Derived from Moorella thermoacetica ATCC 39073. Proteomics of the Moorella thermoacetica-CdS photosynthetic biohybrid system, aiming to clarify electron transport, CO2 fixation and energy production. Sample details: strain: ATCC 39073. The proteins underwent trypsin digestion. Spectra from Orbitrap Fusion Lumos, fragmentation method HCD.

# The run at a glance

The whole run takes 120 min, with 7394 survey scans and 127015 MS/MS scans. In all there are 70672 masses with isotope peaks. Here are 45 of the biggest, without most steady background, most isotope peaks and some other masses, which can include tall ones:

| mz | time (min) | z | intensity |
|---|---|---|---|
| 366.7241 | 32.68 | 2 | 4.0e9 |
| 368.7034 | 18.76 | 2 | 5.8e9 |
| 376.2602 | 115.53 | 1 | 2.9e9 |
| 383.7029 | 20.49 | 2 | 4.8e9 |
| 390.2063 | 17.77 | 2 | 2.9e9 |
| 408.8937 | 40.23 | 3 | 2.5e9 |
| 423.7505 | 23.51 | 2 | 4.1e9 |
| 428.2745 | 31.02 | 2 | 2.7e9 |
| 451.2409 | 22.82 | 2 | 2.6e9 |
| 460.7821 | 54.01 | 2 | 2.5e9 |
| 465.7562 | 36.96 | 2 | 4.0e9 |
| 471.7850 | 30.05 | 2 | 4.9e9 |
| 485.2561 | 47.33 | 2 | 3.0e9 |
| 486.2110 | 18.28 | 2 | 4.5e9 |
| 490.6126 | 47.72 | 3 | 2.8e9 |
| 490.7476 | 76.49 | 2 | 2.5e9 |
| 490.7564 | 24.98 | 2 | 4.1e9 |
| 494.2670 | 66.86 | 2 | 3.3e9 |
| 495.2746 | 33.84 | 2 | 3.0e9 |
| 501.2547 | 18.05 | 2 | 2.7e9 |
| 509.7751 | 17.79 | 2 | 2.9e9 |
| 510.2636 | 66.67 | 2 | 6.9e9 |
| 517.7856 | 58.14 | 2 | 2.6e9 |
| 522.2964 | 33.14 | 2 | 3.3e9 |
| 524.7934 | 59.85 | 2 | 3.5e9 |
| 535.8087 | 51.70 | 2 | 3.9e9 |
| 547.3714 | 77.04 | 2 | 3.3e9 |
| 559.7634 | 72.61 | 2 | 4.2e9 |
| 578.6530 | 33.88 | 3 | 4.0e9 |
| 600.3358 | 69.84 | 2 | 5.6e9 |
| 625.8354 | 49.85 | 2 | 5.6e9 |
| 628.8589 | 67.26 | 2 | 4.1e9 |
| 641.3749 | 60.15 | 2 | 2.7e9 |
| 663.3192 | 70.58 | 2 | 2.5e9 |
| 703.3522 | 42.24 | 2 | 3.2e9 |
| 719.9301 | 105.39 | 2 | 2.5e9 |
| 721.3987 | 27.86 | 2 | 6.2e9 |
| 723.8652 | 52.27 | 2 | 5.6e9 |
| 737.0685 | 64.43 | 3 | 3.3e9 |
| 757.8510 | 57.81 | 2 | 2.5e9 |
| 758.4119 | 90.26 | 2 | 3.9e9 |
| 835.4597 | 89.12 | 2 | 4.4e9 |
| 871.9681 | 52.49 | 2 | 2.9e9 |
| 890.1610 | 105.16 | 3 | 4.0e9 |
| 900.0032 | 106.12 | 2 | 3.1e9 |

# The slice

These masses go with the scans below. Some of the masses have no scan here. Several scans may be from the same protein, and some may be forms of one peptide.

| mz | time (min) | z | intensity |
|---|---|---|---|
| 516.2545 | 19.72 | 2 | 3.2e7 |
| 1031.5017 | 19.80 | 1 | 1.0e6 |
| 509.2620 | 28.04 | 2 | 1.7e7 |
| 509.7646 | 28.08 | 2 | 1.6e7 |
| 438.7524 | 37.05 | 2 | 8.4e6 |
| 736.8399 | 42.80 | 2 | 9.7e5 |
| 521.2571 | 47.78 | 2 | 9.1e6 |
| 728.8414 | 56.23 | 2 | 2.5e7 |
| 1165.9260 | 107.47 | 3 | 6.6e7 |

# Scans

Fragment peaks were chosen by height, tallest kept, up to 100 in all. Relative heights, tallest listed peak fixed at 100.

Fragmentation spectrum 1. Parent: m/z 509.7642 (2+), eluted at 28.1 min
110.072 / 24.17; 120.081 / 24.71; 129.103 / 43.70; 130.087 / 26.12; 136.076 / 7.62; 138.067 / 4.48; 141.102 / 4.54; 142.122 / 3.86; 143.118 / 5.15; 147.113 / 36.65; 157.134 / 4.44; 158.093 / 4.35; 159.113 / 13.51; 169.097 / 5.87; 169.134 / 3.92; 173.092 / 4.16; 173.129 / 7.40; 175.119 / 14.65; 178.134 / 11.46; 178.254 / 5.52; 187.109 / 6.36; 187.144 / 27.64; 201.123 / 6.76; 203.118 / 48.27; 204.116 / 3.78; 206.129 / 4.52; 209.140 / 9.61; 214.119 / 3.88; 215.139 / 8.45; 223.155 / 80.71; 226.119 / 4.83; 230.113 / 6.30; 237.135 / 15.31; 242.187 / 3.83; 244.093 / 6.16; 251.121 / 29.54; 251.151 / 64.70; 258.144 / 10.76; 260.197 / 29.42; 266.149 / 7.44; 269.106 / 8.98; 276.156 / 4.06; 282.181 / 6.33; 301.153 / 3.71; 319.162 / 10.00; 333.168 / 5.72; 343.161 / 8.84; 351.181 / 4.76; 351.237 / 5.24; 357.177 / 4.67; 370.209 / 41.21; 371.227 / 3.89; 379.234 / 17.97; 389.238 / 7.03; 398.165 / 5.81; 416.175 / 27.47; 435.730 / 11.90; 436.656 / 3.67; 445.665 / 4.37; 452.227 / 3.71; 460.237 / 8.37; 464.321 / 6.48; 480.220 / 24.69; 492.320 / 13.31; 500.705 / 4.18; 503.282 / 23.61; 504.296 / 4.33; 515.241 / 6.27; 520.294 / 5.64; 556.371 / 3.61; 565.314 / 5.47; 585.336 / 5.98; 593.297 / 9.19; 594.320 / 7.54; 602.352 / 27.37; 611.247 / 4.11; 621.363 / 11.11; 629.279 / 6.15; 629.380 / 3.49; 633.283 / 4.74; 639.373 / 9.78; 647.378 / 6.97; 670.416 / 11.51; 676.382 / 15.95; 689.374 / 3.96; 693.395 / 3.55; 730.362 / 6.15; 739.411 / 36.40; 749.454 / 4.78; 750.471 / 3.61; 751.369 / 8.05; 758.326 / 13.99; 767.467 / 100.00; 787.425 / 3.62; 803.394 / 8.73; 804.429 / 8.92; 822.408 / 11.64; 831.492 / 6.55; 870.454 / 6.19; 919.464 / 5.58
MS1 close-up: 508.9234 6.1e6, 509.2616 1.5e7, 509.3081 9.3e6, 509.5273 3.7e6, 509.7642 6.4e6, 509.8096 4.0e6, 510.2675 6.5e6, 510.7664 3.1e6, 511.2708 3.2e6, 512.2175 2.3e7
First choice: FMHVNELK selected as M+1
Certainty: very strong, 99%
Identified fragments: {"147.113": "y1", "260.197": "y2", "389.238": "y3", "503.282": "y4", "602.352": "y5", "739.411": "y6", "370.209": "y6^2+", "870.454": "y7", "435.730": "y7^2+", "416.175": "b3", "515.241": "b4", "758.326": "b6", "129.103": "y1-H2O", "130.087": "y1-NH3", "242.187": "y2-H2O", "371.227": "y3-H2O", "398.165": "b3-H2O", "251.121": "a2", "343.161": "int(VNE)", "351.181": "int(HVN)", "357.177": "int(NEL)", "480.220": "int(HVNE)", "110.072": "imm(H)", "120.081": "imm(F)"}

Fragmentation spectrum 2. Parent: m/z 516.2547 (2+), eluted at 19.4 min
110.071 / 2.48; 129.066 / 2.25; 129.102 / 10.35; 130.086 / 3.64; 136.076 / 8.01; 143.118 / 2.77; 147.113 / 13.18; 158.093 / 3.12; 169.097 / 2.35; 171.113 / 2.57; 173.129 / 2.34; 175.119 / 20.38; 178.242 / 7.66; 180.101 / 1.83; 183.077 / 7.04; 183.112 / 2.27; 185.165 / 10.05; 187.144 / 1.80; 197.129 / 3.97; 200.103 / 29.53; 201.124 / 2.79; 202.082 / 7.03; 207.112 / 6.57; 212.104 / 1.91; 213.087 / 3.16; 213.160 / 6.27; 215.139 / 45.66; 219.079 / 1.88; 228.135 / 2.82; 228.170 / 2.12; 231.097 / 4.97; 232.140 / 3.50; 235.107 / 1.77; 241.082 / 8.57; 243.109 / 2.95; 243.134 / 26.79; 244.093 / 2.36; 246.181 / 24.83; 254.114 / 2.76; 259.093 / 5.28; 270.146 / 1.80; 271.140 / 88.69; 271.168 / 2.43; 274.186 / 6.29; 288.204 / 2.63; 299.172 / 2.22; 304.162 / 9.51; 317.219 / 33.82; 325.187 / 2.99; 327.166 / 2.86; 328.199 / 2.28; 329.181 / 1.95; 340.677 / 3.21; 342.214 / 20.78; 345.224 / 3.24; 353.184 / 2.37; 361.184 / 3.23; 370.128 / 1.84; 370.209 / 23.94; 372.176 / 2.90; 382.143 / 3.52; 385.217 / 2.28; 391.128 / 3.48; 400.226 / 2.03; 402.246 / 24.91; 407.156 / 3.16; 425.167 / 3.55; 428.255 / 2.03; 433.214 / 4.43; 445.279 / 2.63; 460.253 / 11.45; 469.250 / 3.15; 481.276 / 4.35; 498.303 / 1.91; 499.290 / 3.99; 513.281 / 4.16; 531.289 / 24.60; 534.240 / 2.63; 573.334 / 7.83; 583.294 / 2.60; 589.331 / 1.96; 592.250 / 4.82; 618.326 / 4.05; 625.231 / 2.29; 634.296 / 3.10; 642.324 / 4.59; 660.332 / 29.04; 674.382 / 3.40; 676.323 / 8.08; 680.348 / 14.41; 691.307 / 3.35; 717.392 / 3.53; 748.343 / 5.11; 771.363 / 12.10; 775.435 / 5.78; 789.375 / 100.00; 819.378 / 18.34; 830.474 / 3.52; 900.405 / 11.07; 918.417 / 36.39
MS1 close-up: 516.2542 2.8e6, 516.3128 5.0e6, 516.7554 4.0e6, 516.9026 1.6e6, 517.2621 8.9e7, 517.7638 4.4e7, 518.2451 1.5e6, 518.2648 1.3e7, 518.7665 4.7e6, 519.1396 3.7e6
First choice: LEEEEGGIR
Certainty: very strong, 99%
Identified fragments: {"175.119": "y1", "288.204": "y2", "345.224": "y3", "402.246": "y4", "531.289": "y5", "660.332": "y6", "789.375": "y7", "918.417": "y8", "243.134": "b2", "372.176": "b3", "158.093": "y1-NH3", "328.199": "y3-NH3", "385.217": "y4-NH3", "513.281": "y5-H2O", "642.324": "y6-H2O", "771.363": "y7-H2O", "900.405": "y8-H2O", "215.139": "a2", "228.135": "int(GGI)", "244.093": "int(EGG)"}
Apparently also in the isolation window: AYM[Oxidation]AGDIEPNGGAHK [z=3] - y1 147.113, b2 235.107, b3 382.143, y5 469.250, y6 583.294, b6 625.231, y7 680.348

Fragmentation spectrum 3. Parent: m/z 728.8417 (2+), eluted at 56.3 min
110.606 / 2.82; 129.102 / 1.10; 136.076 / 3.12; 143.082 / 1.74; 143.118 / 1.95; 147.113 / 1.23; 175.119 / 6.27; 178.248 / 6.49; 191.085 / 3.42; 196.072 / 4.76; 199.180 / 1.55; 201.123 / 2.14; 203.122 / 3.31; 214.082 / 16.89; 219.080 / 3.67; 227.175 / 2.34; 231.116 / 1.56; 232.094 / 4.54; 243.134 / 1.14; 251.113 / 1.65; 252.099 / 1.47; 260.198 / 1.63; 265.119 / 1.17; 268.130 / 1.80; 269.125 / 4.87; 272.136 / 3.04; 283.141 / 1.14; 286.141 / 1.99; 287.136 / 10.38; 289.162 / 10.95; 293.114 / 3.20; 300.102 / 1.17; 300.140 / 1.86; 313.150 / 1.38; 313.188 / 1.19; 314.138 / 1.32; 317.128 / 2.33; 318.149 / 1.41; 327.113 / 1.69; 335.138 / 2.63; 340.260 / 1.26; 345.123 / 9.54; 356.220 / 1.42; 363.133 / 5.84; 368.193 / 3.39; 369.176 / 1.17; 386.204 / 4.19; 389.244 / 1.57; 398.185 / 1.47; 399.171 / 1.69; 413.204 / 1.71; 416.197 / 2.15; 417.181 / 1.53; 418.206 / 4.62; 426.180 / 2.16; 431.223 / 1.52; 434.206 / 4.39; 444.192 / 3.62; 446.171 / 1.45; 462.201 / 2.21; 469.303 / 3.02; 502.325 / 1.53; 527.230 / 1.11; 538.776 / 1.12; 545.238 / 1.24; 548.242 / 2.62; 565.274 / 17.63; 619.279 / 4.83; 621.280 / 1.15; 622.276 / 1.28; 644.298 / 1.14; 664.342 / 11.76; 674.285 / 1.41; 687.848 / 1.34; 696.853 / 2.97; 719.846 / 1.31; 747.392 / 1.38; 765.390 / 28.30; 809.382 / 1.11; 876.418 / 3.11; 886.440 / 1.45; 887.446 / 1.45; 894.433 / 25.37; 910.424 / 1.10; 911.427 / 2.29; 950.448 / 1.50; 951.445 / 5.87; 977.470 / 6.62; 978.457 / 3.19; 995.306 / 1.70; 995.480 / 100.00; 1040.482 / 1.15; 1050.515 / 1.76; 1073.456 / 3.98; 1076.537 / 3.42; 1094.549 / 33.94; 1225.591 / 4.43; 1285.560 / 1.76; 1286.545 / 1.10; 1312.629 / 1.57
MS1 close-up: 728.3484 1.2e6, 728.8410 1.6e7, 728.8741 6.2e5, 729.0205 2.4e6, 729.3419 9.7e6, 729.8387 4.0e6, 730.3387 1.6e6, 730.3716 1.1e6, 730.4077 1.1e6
First choice: GSSMVTETVFENR
Certainty: very strong, 99%
Identified fragments: {"175.119": "y1", "289.162": "y2", "418.206": "y3", "565.274": "y4", "664.342": "y5", "765.390": "y6", "894.433": "y7", "995.480": "y8", "1094.549": "y9", "1225.591": "y10", "1312.629": "y11", "232.094": "b3", "363.133": "b4", "462.201": "b5", "272.136": "y2-NH3", "548.242": "y4-NH3", "876.418": "y7-H2O", "977.470": "y8-H2O", "978.457": "y8-NH3", "1076.537": "y9-H2O", "538.776": "y9-H2O^2+", "214.082": "b3-H2O", "345.123": "b4-H2O", "444.192": "b5-H2O", "545.238": "b6-H2O", "674.285": "b7-H2O", "335.138": "a4", "434.206": "a5", "191.085": "int(SM-CO)", "201.123": "int(VT)", "203.122": "int(MV-CO)", "219.080": "int(SM)", "231.116": "int(MV)", "300.140": "int(SMV-H2O)", "318.149": "int(SMV)"}

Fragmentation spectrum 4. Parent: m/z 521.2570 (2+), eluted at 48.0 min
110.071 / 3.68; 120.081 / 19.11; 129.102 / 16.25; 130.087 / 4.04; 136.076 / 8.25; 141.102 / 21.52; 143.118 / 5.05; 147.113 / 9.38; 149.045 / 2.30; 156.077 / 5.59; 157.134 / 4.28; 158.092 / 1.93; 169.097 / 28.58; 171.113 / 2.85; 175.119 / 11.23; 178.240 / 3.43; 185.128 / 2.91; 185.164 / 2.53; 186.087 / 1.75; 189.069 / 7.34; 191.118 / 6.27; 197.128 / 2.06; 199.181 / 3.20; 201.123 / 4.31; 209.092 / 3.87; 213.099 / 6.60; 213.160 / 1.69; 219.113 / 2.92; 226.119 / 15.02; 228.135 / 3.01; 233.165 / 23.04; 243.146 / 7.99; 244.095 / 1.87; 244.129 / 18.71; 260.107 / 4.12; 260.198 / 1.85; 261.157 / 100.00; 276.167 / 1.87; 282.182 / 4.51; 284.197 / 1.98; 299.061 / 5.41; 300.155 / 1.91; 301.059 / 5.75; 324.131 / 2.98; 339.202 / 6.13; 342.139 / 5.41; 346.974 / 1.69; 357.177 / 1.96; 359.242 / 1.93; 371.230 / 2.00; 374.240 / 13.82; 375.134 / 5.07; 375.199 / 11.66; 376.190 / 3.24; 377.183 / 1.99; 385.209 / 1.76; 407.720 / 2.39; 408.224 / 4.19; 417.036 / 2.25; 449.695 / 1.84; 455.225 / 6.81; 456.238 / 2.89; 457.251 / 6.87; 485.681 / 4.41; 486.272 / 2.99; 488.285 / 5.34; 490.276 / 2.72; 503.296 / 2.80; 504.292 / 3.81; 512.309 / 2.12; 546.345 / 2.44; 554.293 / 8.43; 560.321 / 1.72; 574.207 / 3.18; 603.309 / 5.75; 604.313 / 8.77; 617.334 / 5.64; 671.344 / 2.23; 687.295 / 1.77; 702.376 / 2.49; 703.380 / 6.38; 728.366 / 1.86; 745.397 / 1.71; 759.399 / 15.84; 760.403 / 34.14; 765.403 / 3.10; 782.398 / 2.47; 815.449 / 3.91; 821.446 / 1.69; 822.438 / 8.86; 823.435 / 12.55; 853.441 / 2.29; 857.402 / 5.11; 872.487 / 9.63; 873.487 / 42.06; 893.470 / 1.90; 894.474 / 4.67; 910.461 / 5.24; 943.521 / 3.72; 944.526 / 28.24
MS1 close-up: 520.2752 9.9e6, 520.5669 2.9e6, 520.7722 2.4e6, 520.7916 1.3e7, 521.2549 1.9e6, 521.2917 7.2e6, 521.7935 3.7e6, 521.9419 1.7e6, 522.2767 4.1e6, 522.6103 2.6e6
First choice: MGADIVIEGH
Certainty: strong, 90%
Identified fragments: {"156.077": "y1", "213.099": "y2", "342.139": "y3", "455.225": "y4", "554.293": "y5", "782.398": "y7", "853.441": "y8", "910.461": "y9", "189.069": "b2", "260.107": "b3", "375.134": "b4", "324.131": "y3-H2O", "110.071": "imm(H)"}

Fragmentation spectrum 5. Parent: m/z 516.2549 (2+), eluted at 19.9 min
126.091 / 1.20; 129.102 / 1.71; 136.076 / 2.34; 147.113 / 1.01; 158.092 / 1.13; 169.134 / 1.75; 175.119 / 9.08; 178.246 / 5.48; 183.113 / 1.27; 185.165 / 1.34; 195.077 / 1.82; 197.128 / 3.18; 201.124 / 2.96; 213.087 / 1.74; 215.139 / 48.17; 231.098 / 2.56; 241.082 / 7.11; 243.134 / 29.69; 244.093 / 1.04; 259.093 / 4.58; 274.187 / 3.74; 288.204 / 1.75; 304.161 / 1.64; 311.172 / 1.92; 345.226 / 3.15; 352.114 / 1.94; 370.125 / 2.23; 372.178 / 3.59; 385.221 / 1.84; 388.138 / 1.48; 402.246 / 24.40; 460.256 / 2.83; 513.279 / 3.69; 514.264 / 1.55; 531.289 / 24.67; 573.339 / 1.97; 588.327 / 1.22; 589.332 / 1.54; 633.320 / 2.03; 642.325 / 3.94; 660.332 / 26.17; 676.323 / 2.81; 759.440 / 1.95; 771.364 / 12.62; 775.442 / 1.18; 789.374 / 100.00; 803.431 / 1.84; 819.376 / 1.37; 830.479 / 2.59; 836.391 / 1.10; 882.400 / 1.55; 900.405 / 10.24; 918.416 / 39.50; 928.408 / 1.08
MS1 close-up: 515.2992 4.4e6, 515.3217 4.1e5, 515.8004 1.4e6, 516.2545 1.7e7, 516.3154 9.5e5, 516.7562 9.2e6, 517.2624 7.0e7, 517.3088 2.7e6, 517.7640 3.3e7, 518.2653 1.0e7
The same precursor as scan 2 and at about the same time. Recurring here: that scan's y1, y2, y3, y4, y5, y6, y7 and y8.
First choice: LEEEEGGIR
Certainty: very strong, 99%
Identified fragments: {"175.119": "y1", "288.204": "y2", "345.226": "y3", "402.246": "y4", "531.289": "y5", "660.332": "y6", "789.374": "y7", "918.416": "y8", "243.134": "b2", "372.178": "b3", "158.092": "y1-NH3", "385.221": "y4-NH3", "513.279": "y5-H2O", "514.264": "y5-NH3", "642.325": "y6-H2O", "771.364": "y7-H2O", "900.405": "y8-H2O", "215.139": "a2", "231.098": "int(EE-CO)", "241.082": "int(EE-H2O)", "244.093": "int(EGG)", "259.093": "int(EE)", "370.125": "int(EEE-H2O)", "388.138": "int(EEE)"}

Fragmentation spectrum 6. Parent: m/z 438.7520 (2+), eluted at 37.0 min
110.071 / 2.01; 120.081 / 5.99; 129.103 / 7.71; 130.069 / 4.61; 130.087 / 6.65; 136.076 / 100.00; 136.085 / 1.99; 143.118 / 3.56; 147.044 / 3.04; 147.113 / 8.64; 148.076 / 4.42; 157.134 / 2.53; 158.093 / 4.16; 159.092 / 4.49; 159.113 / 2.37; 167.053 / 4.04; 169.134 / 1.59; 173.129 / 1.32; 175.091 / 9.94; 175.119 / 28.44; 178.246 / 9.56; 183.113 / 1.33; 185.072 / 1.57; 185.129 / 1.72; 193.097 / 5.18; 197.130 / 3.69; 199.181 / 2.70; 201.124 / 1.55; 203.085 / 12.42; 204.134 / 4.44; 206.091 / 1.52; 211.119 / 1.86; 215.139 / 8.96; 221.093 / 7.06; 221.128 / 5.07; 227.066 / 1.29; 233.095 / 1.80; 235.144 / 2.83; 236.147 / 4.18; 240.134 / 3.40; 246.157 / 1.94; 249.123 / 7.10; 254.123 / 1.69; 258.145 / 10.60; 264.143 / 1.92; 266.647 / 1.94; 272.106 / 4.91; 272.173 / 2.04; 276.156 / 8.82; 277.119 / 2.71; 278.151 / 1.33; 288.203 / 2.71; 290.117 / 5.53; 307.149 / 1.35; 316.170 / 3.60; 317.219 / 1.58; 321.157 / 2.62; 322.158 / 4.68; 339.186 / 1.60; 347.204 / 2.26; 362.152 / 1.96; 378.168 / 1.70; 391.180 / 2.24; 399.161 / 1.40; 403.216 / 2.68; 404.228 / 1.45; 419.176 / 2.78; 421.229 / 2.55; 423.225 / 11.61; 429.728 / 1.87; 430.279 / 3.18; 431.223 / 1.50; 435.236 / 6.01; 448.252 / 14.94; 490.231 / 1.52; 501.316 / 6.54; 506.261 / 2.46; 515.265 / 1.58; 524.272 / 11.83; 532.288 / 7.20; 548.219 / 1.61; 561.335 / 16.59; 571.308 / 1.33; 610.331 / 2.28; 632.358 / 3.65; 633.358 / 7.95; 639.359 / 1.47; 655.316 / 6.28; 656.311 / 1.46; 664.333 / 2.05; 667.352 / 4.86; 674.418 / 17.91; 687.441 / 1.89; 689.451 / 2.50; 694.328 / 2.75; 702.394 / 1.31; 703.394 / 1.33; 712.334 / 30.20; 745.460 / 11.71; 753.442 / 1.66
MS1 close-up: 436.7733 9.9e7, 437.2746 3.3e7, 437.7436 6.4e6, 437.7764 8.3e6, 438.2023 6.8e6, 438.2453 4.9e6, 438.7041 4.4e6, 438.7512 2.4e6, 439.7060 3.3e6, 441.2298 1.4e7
First choice: MALLTTAR
Certainty: very strong, 99%
Identified fragments: {"175.119": "y1", "246.157": "y2", "347.204": "y3", "448.252": "y4", "561.335": "y5", "674.418": "y6", "745.460": "y7", "203.085": "b2", "316.170": "b3", "158.093": "y1-NH3", "431.223": "y4-NH3", "185.072": "b2-H2O", "175.091": "a2"}

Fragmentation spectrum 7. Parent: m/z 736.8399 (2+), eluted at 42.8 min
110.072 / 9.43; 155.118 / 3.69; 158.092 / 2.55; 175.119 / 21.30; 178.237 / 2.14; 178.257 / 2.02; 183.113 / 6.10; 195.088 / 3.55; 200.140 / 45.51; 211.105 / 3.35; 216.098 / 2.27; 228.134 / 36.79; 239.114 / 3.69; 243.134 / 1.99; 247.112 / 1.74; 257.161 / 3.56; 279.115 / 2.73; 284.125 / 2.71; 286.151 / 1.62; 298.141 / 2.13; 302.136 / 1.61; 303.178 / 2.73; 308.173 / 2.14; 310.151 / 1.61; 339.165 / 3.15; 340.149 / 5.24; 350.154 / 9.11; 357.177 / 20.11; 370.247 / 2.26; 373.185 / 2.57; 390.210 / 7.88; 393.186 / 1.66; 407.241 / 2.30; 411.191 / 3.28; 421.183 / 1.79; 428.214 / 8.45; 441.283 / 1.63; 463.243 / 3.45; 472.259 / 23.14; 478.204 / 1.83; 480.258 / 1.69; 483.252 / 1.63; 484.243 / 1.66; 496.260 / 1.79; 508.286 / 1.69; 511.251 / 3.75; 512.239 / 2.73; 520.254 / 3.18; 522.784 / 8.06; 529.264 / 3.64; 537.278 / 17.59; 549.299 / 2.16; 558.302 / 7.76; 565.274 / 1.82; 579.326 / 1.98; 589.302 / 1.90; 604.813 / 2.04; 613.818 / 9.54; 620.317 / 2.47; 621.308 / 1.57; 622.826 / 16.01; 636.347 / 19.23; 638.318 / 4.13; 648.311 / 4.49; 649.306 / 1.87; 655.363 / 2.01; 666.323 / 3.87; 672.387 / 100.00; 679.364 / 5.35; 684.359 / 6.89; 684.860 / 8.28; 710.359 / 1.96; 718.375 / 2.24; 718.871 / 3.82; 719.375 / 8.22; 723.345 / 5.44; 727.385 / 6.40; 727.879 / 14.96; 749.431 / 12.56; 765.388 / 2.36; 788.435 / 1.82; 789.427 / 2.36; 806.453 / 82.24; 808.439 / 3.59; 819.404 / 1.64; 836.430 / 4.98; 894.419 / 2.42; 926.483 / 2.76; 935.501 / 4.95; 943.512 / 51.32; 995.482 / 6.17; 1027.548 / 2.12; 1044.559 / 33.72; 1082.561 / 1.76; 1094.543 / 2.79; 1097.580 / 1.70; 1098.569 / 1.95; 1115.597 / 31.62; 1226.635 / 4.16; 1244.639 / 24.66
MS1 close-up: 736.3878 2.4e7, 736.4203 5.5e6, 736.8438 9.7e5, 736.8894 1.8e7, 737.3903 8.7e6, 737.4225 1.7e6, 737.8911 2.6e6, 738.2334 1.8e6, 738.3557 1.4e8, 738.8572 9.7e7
Compared with scan 3, the neutral mass is about 16.00 Da heavier. Shared peaks include scan 3's y1, y4, y6, y8 and y9. Moved by the same mass: scan 3's b5 to 478.204.
First choice: GSSM[Oxidation]VTETVFENR
Certainty: strong, 85%
Also possible: something else, very weak, 15%
Identified fragments: {"175.119": "y1", "565.274": "y4", "765.388": "y6", "995.482": "y8", "1094.543": "y9", "478.204": "b5", "158.092": "y1-NH3"}

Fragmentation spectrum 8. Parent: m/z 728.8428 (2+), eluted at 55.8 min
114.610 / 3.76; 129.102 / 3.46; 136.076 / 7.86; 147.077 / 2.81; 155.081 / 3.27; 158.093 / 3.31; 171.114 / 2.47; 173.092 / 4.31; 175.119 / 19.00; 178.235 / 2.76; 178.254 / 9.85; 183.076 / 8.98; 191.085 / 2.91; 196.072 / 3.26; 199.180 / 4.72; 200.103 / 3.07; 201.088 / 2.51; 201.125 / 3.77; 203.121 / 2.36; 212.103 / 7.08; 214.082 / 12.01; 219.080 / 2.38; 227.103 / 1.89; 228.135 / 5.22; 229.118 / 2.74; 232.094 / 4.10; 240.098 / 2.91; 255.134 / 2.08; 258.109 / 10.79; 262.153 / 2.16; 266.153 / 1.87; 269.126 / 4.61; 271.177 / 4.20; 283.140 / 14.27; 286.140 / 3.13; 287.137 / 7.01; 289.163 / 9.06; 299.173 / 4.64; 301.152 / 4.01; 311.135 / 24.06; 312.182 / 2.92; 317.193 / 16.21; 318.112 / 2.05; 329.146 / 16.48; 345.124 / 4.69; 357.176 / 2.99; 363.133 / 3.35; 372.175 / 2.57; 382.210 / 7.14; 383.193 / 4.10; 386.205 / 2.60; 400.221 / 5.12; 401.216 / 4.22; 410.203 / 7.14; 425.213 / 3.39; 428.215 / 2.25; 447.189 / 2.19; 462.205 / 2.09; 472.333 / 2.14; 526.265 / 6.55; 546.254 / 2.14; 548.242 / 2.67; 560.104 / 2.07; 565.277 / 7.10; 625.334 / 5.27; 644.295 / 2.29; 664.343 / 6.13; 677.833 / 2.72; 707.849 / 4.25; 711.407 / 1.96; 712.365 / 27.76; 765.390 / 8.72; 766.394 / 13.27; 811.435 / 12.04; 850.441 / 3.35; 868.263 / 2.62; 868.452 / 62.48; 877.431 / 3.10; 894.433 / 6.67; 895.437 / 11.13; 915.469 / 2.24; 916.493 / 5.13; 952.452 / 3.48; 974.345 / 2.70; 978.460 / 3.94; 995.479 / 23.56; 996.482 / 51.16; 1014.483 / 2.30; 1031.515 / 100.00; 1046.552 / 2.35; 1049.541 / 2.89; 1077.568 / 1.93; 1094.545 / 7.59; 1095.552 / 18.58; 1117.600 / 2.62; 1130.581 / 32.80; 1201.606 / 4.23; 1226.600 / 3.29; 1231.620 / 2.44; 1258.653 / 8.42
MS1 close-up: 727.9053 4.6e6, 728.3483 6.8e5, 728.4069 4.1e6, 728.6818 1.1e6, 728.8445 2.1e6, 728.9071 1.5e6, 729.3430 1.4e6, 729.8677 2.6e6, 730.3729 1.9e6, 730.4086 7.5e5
Same precursor as scan 3. The peaks in common include that scan's y1, y2, y4, y5, y6, y7, y8 and y9.
First choice: GSSMVTETVFENR
Certainty: very strong, 99%
Identified fragments: {"175.119": "y1", "289.163": "y2", "565.277": "y4", "664.343": "y5", "765.390": "y6", "383.193": "y6^2+", "894.433": "y7", "995.479": "y8", "1094.545": "y9", "232.094": "b3", "363.133": "b4", "462.205": "b5", "158.093": "y1-NH3", "548.242": "y4-NH3", "978.460": "y8-NH3", "214.082": "b3-H2O", "345.124": "b4-H2O"}

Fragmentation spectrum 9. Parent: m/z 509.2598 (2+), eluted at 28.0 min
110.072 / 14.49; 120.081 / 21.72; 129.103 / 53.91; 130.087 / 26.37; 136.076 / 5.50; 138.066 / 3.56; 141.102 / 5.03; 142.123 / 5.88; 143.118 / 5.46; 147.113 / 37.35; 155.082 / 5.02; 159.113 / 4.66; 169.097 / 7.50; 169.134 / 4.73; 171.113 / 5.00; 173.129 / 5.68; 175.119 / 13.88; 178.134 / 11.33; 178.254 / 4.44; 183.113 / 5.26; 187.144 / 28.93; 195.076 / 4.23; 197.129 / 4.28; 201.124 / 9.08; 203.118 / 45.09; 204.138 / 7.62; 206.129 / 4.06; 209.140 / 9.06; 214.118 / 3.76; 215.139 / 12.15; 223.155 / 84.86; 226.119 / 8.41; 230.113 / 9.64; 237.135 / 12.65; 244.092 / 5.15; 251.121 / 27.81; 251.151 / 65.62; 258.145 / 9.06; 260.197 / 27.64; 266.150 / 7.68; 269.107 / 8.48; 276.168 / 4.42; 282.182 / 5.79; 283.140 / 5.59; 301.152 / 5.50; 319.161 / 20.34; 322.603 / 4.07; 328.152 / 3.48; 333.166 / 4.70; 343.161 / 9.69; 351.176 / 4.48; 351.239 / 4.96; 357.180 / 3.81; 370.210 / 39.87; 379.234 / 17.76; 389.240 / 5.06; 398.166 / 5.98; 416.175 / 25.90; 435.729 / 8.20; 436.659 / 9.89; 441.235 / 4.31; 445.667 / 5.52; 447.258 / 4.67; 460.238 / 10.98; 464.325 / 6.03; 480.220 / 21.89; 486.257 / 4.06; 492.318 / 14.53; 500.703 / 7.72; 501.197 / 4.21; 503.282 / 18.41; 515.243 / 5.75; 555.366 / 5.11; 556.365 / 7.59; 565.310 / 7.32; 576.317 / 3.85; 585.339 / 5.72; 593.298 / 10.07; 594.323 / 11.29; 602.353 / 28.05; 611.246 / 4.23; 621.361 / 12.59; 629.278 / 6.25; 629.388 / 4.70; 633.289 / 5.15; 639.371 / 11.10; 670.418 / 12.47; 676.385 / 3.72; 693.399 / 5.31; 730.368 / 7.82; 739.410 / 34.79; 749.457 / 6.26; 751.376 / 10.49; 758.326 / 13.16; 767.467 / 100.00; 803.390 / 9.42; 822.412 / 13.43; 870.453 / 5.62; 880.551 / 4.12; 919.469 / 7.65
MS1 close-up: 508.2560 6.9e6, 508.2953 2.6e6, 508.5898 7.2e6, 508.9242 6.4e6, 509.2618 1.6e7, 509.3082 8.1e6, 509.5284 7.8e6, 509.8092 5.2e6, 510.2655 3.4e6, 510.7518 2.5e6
First choice: FMHVNELK
Certainty: strong, 90%
Identified fragments: {"147.113": "y1", "260.197": "y2", "389.240": "y3", "503.282": "y4", "602.353": "y5", "739.410": "y6", "370.210": "y6^2+", "870.453": "y7", "435.729": "y7^2+", "416.175": "b3", "515.243": "b4", "758.326": "b6", "129.103": "y1-H2O", "130.087": "y1-NH3", "486.257": "y4-NH3", "398.166": "b3-H2O", "251.121": "a2", "343.161": "int(VNE)", "351.176": "int(HVN)", "357.180": "int(NEL)", "480.220": "int(HVNE)", "110.072": "imm(H)", "120.081": "imm(F)"}

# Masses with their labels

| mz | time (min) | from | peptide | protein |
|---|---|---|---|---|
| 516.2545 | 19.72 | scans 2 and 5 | LEEEEGGIR | murA |
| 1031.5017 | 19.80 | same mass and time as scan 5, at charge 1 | LEEEEGGIR | murA |
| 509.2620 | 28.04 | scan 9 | FMHVNELK | murA |
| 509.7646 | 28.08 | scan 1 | FMHVNELK selected as M+1 | murA |
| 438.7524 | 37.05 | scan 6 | MALLTTAR | murA |
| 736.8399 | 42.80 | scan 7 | GSSM[Oxidation]VTETVFENR | murA |
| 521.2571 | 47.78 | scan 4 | MGADIVIEGH | murA |
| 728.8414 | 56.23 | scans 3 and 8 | GSSMVTETVFENR | murA |
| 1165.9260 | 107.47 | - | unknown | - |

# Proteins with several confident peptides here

- Scans 1, 2, 3, 4, 5, 6, 7, 8 and 9: 5 peptides of UDP-N-acetylglucosamine 1-carboxyvinyltransferase (murA, Q2RFY2). These scans cover residues 275-283, 312-340 and 342-351 of its 419 residues.